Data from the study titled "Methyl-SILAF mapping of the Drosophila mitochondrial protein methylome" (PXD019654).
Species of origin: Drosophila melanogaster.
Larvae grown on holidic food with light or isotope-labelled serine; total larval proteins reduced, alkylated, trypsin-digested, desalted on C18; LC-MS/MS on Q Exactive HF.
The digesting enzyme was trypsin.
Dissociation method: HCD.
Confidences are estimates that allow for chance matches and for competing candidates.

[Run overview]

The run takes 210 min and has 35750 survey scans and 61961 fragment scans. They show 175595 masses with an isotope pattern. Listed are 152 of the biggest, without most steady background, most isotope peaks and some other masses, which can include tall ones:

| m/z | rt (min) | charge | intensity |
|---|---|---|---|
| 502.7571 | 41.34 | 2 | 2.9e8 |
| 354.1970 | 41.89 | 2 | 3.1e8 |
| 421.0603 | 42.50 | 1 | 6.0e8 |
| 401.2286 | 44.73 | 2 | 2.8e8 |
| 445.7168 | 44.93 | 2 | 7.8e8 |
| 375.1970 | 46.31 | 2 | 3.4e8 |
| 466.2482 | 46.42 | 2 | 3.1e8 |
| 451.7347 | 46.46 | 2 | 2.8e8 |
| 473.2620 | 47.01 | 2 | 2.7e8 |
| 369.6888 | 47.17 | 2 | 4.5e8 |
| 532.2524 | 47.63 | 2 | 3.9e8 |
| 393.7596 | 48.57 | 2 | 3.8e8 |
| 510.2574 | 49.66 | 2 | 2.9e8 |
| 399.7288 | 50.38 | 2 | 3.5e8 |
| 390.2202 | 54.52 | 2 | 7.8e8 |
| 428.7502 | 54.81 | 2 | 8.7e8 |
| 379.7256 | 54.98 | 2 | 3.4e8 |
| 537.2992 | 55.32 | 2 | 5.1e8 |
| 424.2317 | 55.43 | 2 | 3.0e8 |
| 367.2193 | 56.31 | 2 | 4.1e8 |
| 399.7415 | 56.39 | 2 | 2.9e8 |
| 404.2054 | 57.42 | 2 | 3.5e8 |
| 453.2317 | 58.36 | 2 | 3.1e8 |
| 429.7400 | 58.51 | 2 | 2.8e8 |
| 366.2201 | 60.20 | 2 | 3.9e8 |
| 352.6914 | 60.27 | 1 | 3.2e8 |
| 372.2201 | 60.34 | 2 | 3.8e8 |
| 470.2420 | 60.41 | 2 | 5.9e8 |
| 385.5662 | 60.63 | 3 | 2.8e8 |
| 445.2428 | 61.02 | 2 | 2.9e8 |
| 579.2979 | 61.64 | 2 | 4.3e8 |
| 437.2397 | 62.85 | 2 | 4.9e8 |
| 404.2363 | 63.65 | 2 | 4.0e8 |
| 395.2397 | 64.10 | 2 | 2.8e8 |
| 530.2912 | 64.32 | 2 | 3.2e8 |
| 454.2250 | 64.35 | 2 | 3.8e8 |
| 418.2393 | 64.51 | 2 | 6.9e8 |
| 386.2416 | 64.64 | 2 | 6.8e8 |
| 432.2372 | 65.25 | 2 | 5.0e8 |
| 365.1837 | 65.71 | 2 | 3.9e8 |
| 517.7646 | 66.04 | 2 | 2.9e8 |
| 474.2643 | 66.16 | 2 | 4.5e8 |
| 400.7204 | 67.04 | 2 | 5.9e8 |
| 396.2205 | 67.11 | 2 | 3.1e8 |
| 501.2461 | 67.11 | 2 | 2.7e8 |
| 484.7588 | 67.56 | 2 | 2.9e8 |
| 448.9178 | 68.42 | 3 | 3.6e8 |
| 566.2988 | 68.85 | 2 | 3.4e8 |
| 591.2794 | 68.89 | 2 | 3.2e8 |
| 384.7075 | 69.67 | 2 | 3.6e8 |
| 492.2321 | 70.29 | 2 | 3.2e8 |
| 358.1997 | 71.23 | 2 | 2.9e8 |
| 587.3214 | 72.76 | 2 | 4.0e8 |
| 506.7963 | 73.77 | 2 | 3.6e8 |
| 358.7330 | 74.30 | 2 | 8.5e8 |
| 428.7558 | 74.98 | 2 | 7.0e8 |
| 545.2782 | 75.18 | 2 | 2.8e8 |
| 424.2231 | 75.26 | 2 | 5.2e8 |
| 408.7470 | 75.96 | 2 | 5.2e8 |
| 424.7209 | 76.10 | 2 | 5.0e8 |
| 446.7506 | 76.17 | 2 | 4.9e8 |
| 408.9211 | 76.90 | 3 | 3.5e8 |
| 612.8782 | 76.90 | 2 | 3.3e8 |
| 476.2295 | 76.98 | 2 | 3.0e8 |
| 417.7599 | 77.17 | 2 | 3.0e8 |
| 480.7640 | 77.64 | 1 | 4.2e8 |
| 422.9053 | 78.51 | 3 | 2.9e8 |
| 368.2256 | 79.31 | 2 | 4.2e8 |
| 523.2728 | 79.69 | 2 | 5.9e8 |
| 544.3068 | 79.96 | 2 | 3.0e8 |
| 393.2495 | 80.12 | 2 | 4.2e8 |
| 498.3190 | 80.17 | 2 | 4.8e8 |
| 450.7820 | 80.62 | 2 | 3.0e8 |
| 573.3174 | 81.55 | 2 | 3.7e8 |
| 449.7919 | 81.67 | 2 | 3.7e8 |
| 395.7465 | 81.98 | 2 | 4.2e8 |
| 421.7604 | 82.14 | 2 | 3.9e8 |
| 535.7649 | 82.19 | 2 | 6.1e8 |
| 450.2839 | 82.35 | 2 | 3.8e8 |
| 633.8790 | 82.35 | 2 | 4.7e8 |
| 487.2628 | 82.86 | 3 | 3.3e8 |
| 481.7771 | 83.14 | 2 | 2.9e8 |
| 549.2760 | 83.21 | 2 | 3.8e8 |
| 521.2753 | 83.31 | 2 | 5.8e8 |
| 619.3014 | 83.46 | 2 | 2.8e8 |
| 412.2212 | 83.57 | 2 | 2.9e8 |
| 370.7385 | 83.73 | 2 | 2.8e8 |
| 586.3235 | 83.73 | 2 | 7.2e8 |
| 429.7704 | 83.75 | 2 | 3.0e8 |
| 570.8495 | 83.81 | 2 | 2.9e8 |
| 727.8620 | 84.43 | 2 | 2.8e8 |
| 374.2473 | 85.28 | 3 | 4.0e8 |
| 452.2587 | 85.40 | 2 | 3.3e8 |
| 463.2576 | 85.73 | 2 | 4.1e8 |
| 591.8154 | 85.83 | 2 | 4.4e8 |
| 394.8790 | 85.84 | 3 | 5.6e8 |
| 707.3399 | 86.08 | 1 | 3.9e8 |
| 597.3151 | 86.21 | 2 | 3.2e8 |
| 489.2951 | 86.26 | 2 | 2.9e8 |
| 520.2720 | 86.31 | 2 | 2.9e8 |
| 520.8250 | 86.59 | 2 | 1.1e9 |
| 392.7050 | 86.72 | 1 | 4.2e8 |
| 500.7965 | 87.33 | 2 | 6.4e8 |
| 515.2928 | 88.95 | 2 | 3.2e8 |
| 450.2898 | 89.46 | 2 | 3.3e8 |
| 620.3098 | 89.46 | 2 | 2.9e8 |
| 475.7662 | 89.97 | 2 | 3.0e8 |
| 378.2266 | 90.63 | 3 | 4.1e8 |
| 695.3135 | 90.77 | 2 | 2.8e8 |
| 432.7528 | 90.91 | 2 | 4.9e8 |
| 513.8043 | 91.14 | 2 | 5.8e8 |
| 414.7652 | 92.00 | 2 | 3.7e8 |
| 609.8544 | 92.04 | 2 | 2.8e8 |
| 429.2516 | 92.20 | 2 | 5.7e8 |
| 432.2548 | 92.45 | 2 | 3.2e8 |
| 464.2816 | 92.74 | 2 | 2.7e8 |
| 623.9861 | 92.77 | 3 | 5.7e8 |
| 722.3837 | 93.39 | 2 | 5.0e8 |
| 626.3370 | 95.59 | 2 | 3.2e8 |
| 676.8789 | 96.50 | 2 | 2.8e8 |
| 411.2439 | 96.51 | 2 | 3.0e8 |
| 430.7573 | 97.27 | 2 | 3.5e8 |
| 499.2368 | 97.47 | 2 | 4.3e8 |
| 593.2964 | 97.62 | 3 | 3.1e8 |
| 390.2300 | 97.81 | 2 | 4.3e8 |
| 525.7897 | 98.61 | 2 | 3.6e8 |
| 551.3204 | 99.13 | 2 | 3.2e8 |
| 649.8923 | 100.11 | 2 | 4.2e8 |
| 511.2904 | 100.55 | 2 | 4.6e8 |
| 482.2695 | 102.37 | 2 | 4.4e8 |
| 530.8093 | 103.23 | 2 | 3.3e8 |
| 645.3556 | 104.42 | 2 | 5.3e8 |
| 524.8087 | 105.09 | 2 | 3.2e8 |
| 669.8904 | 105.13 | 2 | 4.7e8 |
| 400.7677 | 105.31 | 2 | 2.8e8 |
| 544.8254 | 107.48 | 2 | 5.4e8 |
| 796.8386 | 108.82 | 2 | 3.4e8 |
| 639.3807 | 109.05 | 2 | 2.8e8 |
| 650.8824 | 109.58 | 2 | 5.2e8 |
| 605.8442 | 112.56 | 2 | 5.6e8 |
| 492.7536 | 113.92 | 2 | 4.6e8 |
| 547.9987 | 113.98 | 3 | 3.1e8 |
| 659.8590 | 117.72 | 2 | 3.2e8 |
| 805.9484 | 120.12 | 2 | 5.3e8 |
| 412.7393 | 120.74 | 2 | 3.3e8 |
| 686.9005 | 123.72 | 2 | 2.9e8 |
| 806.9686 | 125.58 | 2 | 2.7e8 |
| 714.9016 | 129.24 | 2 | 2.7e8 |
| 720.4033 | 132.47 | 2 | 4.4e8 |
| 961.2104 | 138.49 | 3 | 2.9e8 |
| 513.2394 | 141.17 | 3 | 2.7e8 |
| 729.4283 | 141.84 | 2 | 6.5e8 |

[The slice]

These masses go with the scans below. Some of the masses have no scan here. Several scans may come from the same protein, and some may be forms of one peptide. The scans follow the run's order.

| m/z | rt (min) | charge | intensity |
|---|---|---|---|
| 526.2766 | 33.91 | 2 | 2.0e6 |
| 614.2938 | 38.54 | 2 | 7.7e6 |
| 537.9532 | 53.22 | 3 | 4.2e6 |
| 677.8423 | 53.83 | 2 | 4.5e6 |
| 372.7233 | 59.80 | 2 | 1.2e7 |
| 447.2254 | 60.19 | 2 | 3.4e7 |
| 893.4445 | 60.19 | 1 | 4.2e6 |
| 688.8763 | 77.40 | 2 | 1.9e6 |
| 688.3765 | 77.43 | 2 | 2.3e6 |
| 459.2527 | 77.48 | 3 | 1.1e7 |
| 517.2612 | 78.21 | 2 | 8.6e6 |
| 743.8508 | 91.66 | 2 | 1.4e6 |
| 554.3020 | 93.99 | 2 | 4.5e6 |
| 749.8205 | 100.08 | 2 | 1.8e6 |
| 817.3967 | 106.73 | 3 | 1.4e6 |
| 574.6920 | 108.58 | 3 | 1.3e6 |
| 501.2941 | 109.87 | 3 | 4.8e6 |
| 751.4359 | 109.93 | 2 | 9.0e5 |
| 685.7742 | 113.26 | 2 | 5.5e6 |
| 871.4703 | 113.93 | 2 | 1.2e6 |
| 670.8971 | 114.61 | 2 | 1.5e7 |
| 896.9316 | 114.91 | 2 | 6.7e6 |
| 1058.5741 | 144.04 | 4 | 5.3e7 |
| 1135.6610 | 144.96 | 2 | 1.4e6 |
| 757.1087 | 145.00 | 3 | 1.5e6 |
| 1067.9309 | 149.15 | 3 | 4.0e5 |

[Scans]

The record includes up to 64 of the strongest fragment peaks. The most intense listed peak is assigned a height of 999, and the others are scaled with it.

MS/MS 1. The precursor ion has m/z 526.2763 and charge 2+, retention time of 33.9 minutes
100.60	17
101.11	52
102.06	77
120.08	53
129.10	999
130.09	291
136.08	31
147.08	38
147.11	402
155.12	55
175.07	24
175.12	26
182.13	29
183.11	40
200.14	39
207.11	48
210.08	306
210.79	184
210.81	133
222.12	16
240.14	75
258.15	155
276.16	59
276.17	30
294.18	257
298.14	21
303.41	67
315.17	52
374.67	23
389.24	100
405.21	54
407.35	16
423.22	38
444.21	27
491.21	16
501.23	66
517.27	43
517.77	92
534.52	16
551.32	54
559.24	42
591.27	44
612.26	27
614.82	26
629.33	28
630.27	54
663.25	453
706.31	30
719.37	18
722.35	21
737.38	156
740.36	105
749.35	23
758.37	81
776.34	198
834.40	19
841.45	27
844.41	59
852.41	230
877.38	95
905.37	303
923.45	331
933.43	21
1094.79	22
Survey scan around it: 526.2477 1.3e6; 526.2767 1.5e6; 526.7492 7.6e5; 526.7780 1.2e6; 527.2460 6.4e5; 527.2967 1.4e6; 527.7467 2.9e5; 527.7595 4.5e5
Fragment ions: 129.10 = y1-H2O+, 147.11 = y1+, 923.45 = y8+, 130.09 = y1-NH3+, 294.18 = y2+, 852.41 = y7+, 737.38 = y6+, 740.36 = b7-H2O+, 517.77 = parent-NH3++, 758.37 = b7+, 102.06 = immonium E, 501.23 = b5+, 405.21 = y3-H2O+, 551.32 = y4+, 120.08 = immonium F, 315.17 = b3+, 101.11 = a1+, 517.27 = parent-H2O++, 183.11 = b2-NH3+, 200.14 = b2+, 423.22 = y3+, 276.17 = y2-H2O+, 182.13 = b2-H2O+, 629.33 = b6+, 444.21 = int(GEKE), 298.14 = b3-NH3+, 834.40 = y7-H2O+, 719.37 = y6-H2O+
Potential peptides:
1) KADGEKEFK 99%

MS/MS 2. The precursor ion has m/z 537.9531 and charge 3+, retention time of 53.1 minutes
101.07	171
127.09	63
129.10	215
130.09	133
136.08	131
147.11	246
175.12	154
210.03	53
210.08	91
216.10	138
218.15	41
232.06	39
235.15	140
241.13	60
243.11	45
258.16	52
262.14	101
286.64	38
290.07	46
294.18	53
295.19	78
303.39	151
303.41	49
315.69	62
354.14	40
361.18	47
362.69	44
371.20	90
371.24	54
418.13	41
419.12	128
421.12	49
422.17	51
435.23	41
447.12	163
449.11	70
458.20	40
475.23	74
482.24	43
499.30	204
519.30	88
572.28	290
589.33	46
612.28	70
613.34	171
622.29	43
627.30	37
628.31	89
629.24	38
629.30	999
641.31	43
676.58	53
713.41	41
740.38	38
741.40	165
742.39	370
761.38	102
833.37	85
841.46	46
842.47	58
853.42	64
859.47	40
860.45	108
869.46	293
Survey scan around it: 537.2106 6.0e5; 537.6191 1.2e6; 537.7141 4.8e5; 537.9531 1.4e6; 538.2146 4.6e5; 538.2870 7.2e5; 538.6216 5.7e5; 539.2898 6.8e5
Fragment ions: 629.30 = y6+, 742.39 = y7+, 869.46 = b7+, 572.28 = y5+, 499.30 = b4+, 101.07 = immonium Q, 613.34 = b5+, 741.40 = b6+, 175.12 = y1+, 371.20 = b6++, 475.23 = y4+, 612.28 = y6-NH3+, 853.42 = y8-NH3+, 241.13 = b2-NH3+, 842.47 = a7+ iso1, 371.24 = b3+, 258.16 = b2+, 361.18 = y3+, 841.46 = a7+, 243.11 = int(QN), 362.69 = b6-NH3++, 435.23 = b7++, 713.41 = a6+, 458.20 = y4-NH3+, 286.64 = y5++
Potential peptides:
1) TRLQNQQIGPNGER via the M+1 peak 99%

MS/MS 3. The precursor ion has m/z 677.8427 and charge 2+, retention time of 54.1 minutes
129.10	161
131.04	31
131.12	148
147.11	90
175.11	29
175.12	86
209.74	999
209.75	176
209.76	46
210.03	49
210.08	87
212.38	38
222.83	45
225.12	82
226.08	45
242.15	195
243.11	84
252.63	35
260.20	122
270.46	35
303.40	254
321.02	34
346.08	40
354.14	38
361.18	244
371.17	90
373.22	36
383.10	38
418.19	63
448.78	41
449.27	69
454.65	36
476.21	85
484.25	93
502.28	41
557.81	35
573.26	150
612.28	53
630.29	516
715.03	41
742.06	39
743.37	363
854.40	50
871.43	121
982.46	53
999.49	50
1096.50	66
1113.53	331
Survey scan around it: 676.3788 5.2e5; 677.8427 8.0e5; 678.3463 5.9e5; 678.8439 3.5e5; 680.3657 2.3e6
Fragment ions: 630.29 = y6+, 743.37 = y7+, 1113.53 = y10+, 361.18 = y3+, 242.15 = b2+, 573.26 = y5+, 871.43 = y8+, 484.25 = b4+, 371.17 = int(QNQ), 175.12 = y1+, 476.21 = y4+, 243.11 = int(QN), 225.12 = b2-NH3+, 1096.50 = y10-NH3+, 982.46 = y9-NH3+, 612.28 = y6-H2O+, 854.40 = y8-NH3+, 999.49 = y9+
Potential peptides:
1) LQNQQIGPN(+0.98)GER 99%

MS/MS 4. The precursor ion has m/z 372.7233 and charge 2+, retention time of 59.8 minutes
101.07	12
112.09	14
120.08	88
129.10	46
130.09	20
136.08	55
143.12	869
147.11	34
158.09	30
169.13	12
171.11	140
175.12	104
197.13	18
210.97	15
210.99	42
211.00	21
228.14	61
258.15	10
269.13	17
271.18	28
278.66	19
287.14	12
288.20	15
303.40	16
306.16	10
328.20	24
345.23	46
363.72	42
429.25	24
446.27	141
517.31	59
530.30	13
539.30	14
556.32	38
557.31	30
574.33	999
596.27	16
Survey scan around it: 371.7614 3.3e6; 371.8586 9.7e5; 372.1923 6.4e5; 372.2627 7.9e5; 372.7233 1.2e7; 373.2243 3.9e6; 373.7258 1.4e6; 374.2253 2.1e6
Fragment ions: 574.33 = y6+, 143.12 = a2+, 446.27 = y4+, 171.11 = b2+, 175.12 = y1+, 228.14 = b3+, 517.31 = y5+, 345.23 = y3+, 363.72 = parent-H2O++, 556.32 = y6-H2O+, 557.31 = y6-NH3+, 158.09 = y1-NH3+, 271.18 = y2-NH3+, 328.20 = y3-NH3+, 429.25 = y4-NH3+, 278.66 = y6-H2O++, 288.20 = y2+, 112.09 = immonium R-NH3, 287.14 = int(GATG)
Potential peptides:
1) GIGATGLR 99%

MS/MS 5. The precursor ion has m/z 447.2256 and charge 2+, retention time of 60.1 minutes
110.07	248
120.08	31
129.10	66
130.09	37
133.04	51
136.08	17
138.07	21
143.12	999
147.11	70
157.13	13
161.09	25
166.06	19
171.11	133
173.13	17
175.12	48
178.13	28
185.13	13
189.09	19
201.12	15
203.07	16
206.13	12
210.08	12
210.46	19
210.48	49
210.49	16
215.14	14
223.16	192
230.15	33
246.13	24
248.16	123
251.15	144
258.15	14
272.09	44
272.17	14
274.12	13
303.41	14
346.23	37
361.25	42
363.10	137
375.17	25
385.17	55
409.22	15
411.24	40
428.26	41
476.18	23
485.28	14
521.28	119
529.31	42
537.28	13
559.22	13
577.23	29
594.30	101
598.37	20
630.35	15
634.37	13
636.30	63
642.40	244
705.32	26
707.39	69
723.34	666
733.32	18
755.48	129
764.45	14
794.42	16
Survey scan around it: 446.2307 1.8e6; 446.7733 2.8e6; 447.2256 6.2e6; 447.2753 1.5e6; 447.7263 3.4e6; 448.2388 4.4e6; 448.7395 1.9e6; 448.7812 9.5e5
Fragment ions: 143.12 = a2+, 723.34 = y6+, 363.10 = int(SDC(+57.02)), 171.11 = b2+, 248.16 = y2+, 521.28 = y4+, 147.11 = y1+, 129.10 = y1-H2O+, 636.30 = y5+, 133.04 = immonium C(cam), 361.25 = y3+, 130.09 = y1-NH3+, 230.15 = a3+, 705.32 = y6-H2O+, 375.17 = int(C(+57.02)IT), 246.13 = int(C(+57.02)I-CO), 476.18 = int(ISDC(+57.02)), 173.13 = int(IS-CO), 203.07 = int(SD), 201.12 = int(IS), 258.15 = b3+, 215.14 = int(IT), 274.12 = int(C(+57.02)I)
Potential peptides:
1) GISDC(+57.02)ITK 99%

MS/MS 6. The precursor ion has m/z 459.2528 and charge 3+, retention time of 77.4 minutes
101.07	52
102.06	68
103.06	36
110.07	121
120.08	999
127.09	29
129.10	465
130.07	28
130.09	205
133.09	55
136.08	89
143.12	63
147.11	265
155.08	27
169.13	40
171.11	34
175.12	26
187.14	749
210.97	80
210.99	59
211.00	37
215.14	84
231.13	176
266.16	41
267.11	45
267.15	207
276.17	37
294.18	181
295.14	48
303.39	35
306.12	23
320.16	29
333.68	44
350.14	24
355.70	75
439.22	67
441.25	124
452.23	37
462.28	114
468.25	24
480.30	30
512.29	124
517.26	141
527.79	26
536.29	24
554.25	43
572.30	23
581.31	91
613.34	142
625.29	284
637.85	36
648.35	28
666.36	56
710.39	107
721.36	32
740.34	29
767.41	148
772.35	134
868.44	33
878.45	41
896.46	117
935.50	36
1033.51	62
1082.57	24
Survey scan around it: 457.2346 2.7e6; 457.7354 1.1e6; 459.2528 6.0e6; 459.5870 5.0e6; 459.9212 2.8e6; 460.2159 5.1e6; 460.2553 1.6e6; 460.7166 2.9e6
Fragment ions: 120.08 = immonium F, 187.14 = a2+, 129.10 = y1-H2O+, 147.11 = y1+, 267.15 = int(FF-CO), 130.09 = y1-NH3+, 294.18 = y2+, 767.41 = y7+, 613.34 = y5+, 517.26 = y9++, 512.29 = y4+, 441.25 = y3+, 110.07 = immonium H, 896.46 = y8+, 462.28 = b4-H2O+, 710.39 = y6+, 581.31 = y10++, 215.14 = b2+, 355.70 = y6++, 102.06 = immonium E, 1033.51 = y9+, 666.36 = b6+, 295.14 = int(FF), 267.11 = int(HE), 333.68 = b6++, 878.45 = y8-H2O+, 266.16 = int(KH), 452.23 = int(KHEG), 276.17 = y2-H2O+, 935.50 = b9+, 637.85 = y11++, 480.30 = b4+, 320.16 = int(TAF), 127.09 = int(GP-CO), 648.35 = b6-H2O+, 155.08 = int(GP), 468.25 = b9++, 1082.57 = b10+, 572.30 = y10-H2O++
Potential peptides:
1) TLKHEGPTAFFK 99%

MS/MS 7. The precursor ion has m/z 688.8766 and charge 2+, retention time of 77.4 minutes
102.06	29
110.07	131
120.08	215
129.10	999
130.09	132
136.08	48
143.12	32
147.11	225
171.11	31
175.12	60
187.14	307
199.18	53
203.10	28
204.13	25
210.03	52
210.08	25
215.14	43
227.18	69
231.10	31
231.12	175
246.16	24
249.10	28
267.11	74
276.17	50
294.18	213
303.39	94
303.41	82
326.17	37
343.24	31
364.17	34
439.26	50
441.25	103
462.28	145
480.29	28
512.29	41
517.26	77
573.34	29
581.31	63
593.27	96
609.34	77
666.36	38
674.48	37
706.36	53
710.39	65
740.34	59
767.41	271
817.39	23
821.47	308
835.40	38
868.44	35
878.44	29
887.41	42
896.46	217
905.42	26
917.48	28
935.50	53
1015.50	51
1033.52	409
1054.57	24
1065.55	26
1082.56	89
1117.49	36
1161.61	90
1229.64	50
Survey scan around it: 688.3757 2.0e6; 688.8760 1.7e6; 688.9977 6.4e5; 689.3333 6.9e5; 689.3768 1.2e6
Fragment ions: 129.10 = y1-H2O+, 1033.52 = y9+, 187.14 = a2+, 767.41 = y7+, 147.11 = y1+, 896.46 = y8+, 120.08 = immonium F, 294.18 = y2+, 462.28 = b4-H2O+, 130.09 = y1-NH3+, 110.07 = immonium H, 441.25 = y3+, 1161.61 = y10+, 1082.56 = b10+, 517.26 = y9++, 609.34 = b5+, 267.11 = int(HE), 710.39 = y6+, 581.31 = y10++, 935.50 = b9+, 1015.50 = y9-H2O+, 276.17 = y2-H2O+, 1229.64 = b11+, 215.14 = b2+, 512.29 = y4+, 666.36 = b6+, 343.24 = b3+, 878.44 = y8-H2O+, 102.06 = immonium E, 249.10 = int(HE-H2O), 917.48 = b9-H2O+, 480.29 = b4+, 1054.57 = a10+
Potential peptides:
1) TLKHEGPTAFFK via the M+1 peak 99%

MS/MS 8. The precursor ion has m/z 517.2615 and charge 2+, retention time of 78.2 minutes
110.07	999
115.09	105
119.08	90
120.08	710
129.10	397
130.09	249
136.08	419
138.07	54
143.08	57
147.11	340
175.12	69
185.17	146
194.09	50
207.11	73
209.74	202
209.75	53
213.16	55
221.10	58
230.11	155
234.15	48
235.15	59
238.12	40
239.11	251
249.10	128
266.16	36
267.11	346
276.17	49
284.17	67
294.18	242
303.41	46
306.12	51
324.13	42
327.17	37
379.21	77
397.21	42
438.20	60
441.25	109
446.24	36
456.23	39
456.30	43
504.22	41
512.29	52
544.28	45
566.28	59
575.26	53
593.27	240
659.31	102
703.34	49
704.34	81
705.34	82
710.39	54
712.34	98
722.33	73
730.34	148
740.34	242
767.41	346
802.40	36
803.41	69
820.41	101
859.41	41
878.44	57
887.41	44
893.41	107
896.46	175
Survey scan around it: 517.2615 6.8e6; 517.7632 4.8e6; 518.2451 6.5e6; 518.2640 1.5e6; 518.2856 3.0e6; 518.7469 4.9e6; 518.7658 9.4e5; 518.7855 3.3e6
Compared with scan 6, the neutral mass is about 342.23 Da lighter. Recurring here: that scan's y1+, y2+, y3+, y4+, y6+, y7+ and y8+. Moved by the same mass: that scan's b6+ to 324.13 (b3+ here), b9+ to 593.27 (b6+ here), b10+ to 740.34 (b7+ here).
Fragment ions: 110.07 = immonium H, 120.08 = immonium F, 129.10 = y1-H2O+, 267.11 = b2+, 767.41 = y7+, 147.11 = y1+, 239.11 = a2+, 130.09 = y1-NH3+, 294.18 = y2+, 740.34 = b7+, 593.27 = b6+, 896.46 = y8+, 249.10 = b2-H2O+, 441.25 = y3+, 712.34 = a7+, 722.33 = b7-H2O+, 878.44 = y8-H2O+, 710.39 = y6+, 575.26 = b6-H2O+, 512.29 = y4+, 306.12 = b3-H2O+, 276.17 = y2-H2O+, 887.41 = b8+, 324.13 = b3+, 504.22 = b5-H2O+, 859.41 = a8+, 327.17 = int(GPTA)
Potential peptides:
1) HEGPTAFFK 99%
Another precursor seems to contribute: AAYADFYSK (2+), giving 143.08 = b2+, 234.15 = y2+, 397.21 = y3+, 544.28 = y4+, 659.31 = y5+, 730.34 = y6+, 893.41 = y7+

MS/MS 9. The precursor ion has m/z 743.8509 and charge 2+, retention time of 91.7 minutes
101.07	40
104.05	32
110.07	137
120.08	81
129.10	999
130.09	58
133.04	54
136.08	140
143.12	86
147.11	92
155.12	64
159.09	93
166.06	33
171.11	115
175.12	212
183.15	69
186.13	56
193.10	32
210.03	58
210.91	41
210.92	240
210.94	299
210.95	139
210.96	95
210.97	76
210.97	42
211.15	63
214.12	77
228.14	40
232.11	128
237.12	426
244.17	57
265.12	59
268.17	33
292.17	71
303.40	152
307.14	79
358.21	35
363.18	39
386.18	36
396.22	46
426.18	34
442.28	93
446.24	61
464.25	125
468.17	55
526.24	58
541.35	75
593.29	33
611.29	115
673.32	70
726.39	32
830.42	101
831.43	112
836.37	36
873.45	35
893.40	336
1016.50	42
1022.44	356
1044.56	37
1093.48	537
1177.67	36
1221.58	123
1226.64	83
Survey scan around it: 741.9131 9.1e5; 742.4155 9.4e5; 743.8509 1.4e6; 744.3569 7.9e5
Fragment ions: 1093.48 = y9+, 237.12 = a2+, 1022.44 = y8+, 893.40 = y7+, 175.12 = y1+, 136.08 = immonium Y, 464.25 = b4+, 1221.58 = y10+, 611.29 = y10++, 120.08 = immonium F, 673.32 = y5+, 446.24 = b4-H2O+, 265.12 = b2+, 526.24 = y4+, 836.37 = y6+, 593.29 = b5+, 104.05 = immonium M
Potential peptides:
1) TYKAEGYFGMYR via the M+1 peak 99%

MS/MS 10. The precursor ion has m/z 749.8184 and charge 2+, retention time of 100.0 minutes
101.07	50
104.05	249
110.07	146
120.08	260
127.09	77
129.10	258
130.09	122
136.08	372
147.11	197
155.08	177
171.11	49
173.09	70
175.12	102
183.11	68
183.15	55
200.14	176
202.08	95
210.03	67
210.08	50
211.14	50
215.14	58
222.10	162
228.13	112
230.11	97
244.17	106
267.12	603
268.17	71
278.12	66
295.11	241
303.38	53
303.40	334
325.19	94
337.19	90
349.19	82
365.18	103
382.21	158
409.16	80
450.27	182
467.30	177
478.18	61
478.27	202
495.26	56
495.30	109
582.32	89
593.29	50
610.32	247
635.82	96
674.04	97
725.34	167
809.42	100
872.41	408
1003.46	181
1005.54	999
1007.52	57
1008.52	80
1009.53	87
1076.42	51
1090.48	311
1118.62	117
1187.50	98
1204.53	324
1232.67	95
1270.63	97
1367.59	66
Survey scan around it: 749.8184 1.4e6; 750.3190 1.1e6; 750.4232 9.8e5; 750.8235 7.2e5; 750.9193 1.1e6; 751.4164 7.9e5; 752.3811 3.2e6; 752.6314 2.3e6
Fragment ions: 267.12 = a2+, 872.41 = y6+, 136.08 = immonium Y, 1204.53 = y9+, 1090.48 = y8+, 120.08 = immonium F, 129.10 = y1-H2O+, 104.05 = immonium M, 610.32 = y4+, 295.11 = b2+, 147.11 = y1+, 1003.46 = y7+, 725.34 = y5+, 130.09 = y1-NH3+, 1187.50 = y9-NH3+, 202.08 = int(NS), 409.16 = b3+, 278.12 = int(YN), 1367.59 = y10+, 478.18 = b4-H2O+, 593.29 = y4-NH3+
Potential peptides:
1) MYNSMFDC(+57.02)FRK 99%
Another precursor seems to contribute: GPLNIPVSQVAYNK (2+), giving 155.08 = b2+, 268.17 = b3+, 382.21 = b4+, 495.26 = y4+, 495.30 = b5+, 809.42 = y7+, 1005.54 = y9+, 1118.62 = y10+, 1232.67 = y11+

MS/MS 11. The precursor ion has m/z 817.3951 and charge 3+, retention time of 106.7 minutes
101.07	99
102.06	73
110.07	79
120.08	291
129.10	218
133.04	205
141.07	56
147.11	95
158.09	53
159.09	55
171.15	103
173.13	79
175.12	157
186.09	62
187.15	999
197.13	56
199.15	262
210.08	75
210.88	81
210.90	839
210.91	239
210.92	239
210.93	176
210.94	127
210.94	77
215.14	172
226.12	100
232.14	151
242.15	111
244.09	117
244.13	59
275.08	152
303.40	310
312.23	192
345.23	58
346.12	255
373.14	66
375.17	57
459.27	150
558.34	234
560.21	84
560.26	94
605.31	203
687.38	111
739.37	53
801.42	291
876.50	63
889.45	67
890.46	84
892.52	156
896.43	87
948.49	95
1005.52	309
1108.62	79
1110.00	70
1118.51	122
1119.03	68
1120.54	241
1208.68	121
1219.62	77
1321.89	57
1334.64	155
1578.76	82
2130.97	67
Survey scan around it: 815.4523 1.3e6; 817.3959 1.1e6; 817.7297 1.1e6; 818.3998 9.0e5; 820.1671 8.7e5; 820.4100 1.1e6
Fragment ions: 187.15 = a2+, 1005.52 = y9+, 120.08 = immonium F, 801.42 = y7+, 346.12 = int(C(+57.02)NA), 1120.54 = y10+, 558.34 = y5+, 133.04 = immonium C(cam), 215.14 = b2+, 175.12 = y1+, 1334.64 = y12+, 275.08 = int(C(+57.02)N), 232.14 = y2+, 459.27 = y4+, 1118.51 = y20++, 244.09 = int(NE), 687.38 = y6+, 948.49 = y8+, 560.26 = b5+, 896.43 = y16++, 1219.62 = y11+, 102.06 = immonium E, 186.09 = int(NA), 244.13 = int(DK), 345.23 = y3+, 375.17 = b3+, 197.13 = b2-H2O+, 158.09 = y1-NH3+
Potential peptides:
1) TIC(+57.02)NAVDVDKDVDGFNEVNIGR 99%

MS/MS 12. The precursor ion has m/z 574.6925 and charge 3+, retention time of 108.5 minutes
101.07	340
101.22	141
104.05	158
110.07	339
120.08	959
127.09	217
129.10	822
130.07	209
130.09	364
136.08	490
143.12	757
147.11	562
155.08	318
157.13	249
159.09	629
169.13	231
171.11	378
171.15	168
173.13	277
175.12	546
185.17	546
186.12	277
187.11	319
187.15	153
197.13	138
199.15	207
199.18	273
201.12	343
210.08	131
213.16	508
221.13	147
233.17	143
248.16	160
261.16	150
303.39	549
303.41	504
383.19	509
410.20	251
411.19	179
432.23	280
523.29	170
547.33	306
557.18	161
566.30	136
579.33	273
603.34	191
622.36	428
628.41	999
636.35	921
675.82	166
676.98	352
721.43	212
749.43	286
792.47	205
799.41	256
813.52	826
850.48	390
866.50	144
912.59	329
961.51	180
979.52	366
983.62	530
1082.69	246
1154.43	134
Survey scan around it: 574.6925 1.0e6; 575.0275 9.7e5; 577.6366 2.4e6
Fragment ions: 628.41 = y6+, 813.52 = y8+, 129.10 = y1-H2O+, 147.11 = y1+, 983.62 = y10+, 622.36 = b6-H2O+, 130.09 = y1-NH3+, 101.07 = a1+, 912.59 = y9+, 410.20 = b4-H2O+, 1082.69 = y11+, 721.43 = b7-H2O+, 792.47 = b8-H2O+, 411.19 = b4-NH3+, 523.29 = b5-H2O+, 248.16 = y2+
Potential peptides:
1) QADIIVVAVGKPGLITK 90%

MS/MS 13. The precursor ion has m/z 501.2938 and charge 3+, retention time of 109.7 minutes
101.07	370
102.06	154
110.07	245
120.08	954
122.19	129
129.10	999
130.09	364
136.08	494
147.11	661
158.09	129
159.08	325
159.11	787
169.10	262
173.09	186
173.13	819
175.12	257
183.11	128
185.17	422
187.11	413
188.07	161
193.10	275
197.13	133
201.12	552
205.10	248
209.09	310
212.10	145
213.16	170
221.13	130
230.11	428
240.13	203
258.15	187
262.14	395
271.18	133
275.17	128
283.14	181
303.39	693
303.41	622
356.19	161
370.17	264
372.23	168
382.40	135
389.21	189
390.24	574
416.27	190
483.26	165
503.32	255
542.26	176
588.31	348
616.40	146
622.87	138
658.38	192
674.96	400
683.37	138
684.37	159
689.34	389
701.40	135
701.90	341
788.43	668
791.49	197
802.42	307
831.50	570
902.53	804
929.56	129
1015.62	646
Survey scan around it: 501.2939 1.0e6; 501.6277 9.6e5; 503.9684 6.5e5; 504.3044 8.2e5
Fragment ions: 129.10 = y1-H2O+, 902.53 = y8+, 159.11 = a2+, 147.11 = y1+, 1015.62 = y9+, 390.24 = y3+, 831.50 = y7+, 187.11 = b2+, 262.14 = y2+, 101.07 = immonium Q, 130.09 = y1-NH3+, 701.90 = y13++, 169.10 = b2-H2O+, 503.32 = y4+, 240.13 = b3-H2O+, 658.38 = y12++, 258.15 = b3+, 372.23 = y3-H2O+, 616.40 = y5+, 622.87 = y11++
Potential peptides:
1) VSATQLASQLIKDK 99%

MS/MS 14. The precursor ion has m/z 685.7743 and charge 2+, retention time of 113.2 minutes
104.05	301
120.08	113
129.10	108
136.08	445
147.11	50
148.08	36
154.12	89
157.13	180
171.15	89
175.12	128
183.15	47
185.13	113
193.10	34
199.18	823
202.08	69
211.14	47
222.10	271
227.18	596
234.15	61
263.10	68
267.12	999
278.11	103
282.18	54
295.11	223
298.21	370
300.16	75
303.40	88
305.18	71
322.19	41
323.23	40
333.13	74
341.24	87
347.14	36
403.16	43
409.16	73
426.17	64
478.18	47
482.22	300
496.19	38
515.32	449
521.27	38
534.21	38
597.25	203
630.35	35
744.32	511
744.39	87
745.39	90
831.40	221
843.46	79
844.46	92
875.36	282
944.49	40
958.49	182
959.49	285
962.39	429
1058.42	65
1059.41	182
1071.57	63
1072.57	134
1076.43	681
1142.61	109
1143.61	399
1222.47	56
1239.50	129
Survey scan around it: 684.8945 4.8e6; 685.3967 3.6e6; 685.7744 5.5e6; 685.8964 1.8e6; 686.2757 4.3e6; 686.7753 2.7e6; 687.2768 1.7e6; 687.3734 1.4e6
Against scan 10, this peptide measures about 128.09 Da lighter. Recurring here: scan 10's b2+ and b3+. Moved by the same mass: that scan's y4+ to 482.22 (y3+ here), y5+ to 597.25 (y4+ here), y6+ to 744.32 (y5+ here), y7+ to 875.36 (y6+ here), y8+ to 962.39 (y7+ here).
Fragment ions: 267.12 = a2+, 1076.43 = y8+, 744.32 = y5+, 136.08 = immonium Y, 962.39 = y7+, 104.05 = immonium M, 482.22 = y3+, 875.36 = y6+, 295.11 = b2+, 597.25 = y4+, 1059.41 = y8-NH3+, 1239.50 = y9+, 175.12 = y1+, 120.08 = immonium F, 278.11 = int(YN), 333.13 = int(NSM), 409.16 = b3+, 202.08 = int(NS), 1058.42 = y8-H2O+, 1222.47 = y9-NH3+, 478.18 = b4-H2O+, 322.19 = y2+, 496.19 = b4+
Potential peptides:
1) MYNSMFDC(+57.02)FR 99%
Another precursor seems to contribute: FDYIFYTGSTR (2+), giving 263.10 = b2+, 426.17 = b3+, 521.27 = y5+, 831.40 = y7+, 944.49 = y8+

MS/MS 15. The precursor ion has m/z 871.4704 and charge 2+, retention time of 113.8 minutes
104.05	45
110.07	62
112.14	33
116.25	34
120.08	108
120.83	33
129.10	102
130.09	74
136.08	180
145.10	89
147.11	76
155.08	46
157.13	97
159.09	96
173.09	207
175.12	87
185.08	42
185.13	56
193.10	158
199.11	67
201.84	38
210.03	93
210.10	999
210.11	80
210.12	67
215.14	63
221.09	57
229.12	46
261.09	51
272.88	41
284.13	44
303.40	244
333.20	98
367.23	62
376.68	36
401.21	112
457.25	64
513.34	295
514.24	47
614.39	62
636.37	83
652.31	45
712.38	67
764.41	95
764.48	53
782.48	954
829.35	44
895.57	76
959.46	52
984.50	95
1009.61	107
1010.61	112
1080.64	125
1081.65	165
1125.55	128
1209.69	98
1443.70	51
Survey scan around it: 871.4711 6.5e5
Fragment ions: 782.48 = y8+, 513.34 = y5+, 173.09 = b2+, 1081.65 = y11+ iso1, 1080.64 = y11+, 401.21 = b4+, 1009.61 = y10+, 129.10 = y1-H2O+, 1209.69 = y12+, 145.10 = a2+, 895.57 = y9+, 147.11 = y1+, 130.09 = y1-NH3+, 367.23 = int(PLGV), 614.39 = y6+, 959.46 = b9+, 514.24 = b5-H2O+, 155.08 = b2-H2O+, 104.05 = immonium M
Potential peptides:
1) TALDMEANIPATPLGVK via the M+1 peak 99%

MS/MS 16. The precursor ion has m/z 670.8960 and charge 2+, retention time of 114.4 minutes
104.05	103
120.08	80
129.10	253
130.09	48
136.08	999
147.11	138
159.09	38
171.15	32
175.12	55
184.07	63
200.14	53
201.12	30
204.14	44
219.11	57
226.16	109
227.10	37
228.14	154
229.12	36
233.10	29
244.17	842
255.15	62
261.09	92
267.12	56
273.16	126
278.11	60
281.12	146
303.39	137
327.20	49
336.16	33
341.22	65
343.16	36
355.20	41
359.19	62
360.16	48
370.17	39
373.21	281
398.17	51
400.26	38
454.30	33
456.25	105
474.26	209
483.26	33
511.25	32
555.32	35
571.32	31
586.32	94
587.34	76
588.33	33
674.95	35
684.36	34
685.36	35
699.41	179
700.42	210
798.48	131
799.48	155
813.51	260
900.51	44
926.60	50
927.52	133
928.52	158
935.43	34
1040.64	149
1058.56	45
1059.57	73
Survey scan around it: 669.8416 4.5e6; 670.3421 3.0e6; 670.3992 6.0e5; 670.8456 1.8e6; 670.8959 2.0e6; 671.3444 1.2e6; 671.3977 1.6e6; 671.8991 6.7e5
Fragment ions: 373.21 = y3+, 813.51 = y7+, 129.10 = y1-H2O+, 474.26 = y4+, 1040.64 = y9+, 147.11 = y1+, 456.25 = y4-H2O+, 341.22 = int(NIL), 184.07 = b3-H2O+, 398.17 = b5-NH3+, 926.60 = y8+, 327.20 = int(VNI), 130.09 = y1-NH3+, 355.20 = y3-H2O+, 454.30 = int(NILL), 511.25 = b6-NH3+
Potential peptides:
1) GSGVNILLITPEK 90%
2) GSGVNILLITEPK 5%
These differ by one swap of neighbours.

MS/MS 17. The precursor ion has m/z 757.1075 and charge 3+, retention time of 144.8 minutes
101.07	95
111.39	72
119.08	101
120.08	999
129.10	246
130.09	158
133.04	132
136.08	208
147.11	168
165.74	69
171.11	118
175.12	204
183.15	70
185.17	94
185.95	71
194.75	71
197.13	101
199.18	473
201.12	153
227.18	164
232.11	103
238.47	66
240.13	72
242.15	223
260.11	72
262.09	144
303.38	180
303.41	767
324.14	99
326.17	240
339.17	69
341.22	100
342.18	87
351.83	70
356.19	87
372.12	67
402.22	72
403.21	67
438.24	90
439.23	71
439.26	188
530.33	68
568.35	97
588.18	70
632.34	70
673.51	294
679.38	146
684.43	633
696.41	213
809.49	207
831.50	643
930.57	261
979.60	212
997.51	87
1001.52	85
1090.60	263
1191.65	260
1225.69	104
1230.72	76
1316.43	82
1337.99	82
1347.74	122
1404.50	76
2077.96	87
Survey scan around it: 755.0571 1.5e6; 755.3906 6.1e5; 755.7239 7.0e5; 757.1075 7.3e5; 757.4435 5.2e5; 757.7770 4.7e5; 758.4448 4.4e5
Fragment ions: 120.08 = immonium F, 831.50 = y7+, 684.43 = y6+, 199.18 = a2+, 1090.60 = y9+, 930.57 = y8+, 1191.65 = y10+, 129.10 = y1-H2O+, 326.17 = int(PLD), 242.15 = int(GIA), 696.41 = b8+, 979.60 = b11+, 809.49 = b9+, 439.26 = int(PLDL), 147.11 = y1+, 227.18 = b2+, 130.09 = y1-NH3+, 201.12 = int(VT), 679.38 = b8-NH3+, 262.09 = int(TC(+57.02)), 133.04 = immonium C(cam), 1347.74 = y12+, 171.11 = int(GI), 232.11 = int(C(+57.02)V-CO), 341.22 = b3+, 568.35 = b6+, 438.24 = b5-NH3+, 342.18 = int(INGG), 260.11 = int(C(+57.02)V)
Potential peptides:
1) IINGGIAGIIGVTC(+57.02)VFPLDLVK 99%

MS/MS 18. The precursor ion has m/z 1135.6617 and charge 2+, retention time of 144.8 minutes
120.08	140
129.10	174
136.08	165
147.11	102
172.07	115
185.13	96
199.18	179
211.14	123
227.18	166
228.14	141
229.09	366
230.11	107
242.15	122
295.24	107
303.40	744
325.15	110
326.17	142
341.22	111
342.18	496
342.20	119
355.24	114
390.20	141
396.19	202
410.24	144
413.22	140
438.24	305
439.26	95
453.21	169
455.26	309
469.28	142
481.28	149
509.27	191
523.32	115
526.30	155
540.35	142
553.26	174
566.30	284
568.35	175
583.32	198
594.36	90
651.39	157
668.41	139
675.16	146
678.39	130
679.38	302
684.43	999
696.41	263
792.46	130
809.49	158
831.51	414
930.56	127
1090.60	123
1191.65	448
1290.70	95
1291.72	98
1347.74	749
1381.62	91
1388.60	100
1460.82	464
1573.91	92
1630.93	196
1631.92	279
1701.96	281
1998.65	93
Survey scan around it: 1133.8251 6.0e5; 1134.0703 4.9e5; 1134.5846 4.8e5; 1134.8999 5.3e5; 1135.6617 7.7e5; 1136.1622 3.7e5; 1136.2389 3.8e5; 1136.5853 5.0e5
Fragment ions: 684.43 = y6+, 1347.74 = y12+, 342.18 = int(INGG), 1460.82 = y13+, 1191.65 = y10+, 831.51 = y7+, 229.09 = int(NGG), 455.26 = b5+, 438.24 = b5-NH3+, 679.38 = b8-NH3+, 1701.96 = y16+, 1631.92 = y15+ iso1, 696.41 = b8+, 1630.93 = y15+, 199.18 = a2+, 568.35 = b6+, 129.10 = y1-H2O+, 227.18 = b2+, 809.49 = b9+, 326.17 = int(PLD), 540.35 = a6+, 228.14 = int(IN), 120.08 = immonium F, 668.41 = a8+, 678.39 = b8-H2O+, 792.46 = b9-NH3+, 930.56 = y8+, 1090.60 = y9+, 211.14 = int(PL), 242.15 = int(GIA), 172.07 = int(NG), 355.24 = int(IAGI), 341.22 = b3+, 147.11 = y1+, 185.13 = int(IA), 1290.70 = y11+, 439.26 = int(PLDL), 1573.91 = y14+
Potential peptides:
1) IINGGIAGIIGVTC(+57.02)VFPLDLVK via the M+1 peak 99%

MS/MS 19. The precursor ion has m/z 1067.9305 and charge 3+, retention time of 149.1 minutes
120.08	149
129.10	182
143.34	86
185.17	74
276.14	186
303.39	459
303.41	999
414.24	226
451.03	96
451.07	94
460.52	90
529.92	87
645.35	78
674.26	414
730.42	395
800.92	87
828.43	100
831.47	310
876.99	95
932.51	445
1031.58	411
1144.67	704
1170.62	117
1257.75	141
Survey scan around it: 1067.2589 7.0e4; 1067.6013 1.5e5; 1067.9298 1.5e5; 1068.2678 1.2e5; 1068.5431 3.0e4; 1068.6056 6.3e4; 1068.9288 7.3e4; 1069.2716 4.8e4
Fragment ions: 1144.67 = y10+, 932.51 = y8+, 1031.58 = y9+, 730.42 = y6+, 831.47 = y7+, 414.24 = b4+, 276.14 = int(FQ), 129.10 = y1-H2O+, 120.08 = immonium F, 1257.75 = y11+, 1170.62 = b11+
Potential peptides:
1) DGKLPLTSQMVAGGLAGAFQIIVTTPMELLK via the M+2 peak 90%

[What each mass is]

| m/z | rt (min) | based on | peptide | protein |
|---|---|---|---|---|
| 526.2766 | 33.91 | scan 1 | KADGEKEFK | GC1 |
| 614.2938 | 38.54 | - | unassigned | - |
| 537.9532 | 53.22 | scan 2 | TRLQNQQIGPNGER via the M+1 peak | GC1 |
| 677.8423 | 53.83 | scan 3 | LQNQQIGPN(+0.98)GER | GC1 |
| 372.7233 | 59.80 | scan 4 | GIGATGLR | GC1 |
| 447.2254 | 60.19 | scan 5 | GISDC(+57.02)ITK | GC1 |
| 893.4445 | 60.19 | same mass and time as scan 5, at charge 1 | GISDC(+57.02)ITK | GC1 |
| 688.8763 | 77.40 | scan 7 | TLKHEGPTAFFK via the M+1 peak | GC1 |
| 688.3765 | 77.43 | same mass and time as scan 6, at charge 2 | TLKHEGPTAFFK | GC1 |
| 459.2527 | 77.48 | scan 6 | TLKHEGPTAFFK | GC1 |
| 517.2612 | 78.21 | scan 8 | HEGPTAFFK | GC1 |
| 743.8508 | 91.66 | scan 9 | TYKAEGYFGMYR via the M+1 peak | GC1 |
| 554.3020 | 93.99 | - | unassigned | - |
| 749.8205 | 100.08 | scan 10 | MYNSMFDC(+57.02)FRK | GC1 |
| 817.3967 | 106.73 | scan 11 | TIC(+57.02)NAVDVDKDVDGFNEVNIGR | Nmdmc |
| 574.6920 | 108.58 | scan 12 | QADIIVVAVGKPGLITK | Nmdmc |
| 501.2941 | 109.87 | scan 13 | VSATQLASQLIKDK | GC1 |
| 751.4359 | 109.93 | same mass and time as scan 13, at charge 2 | VSATQLASQLIKDK | GC1 |
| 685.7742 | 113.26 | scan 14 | MYNSMFDC(+57.02)FR | GC1 |
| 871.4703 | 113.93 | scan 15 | TALDMEANIPATPLGVK via the M+1 peak | Nmdmc |
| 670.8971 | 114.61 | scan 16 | GSGVNILLITPEK | GC1 |
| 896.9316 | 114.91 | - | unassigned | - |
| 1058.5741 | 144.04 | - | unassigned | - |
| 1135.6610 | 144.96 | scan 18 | IINGGIAGIIGVTC(+57.02)VFPLDLVK via the M+1 peak | GC1 |
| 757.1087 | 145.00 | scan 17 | IINGGIAGIIGVTC(+57.02)VFPLDLVK | GC1 |
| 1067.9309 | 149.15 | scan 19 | DGKLPLTSQMVAGGLAGAFQIIVTTPMELLK via the M+2 peak | GC1 |

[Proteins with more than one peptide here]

- Scans 1, 2, 3, 4, 5, 6, 7, 8, 9, 10, 13, 14, 16, 17, 18 and 19: 14 peptides of Mitochondrial glutamate carrier 2 (GC1, Q9VGF7). These scans cover residues 25-96, 114-144, 167-180, 188-195 and 259-287 of its 321 residues.
- Scans 11, 12 and 15: 3 peptides of Bifunctional methylenetetrahydrofolate dehydrogenase/cyclohydrolase, mitochondrial (Nmdmc, Q04448). These scans cover residues 114-152 and 217-233 of its 309 residues.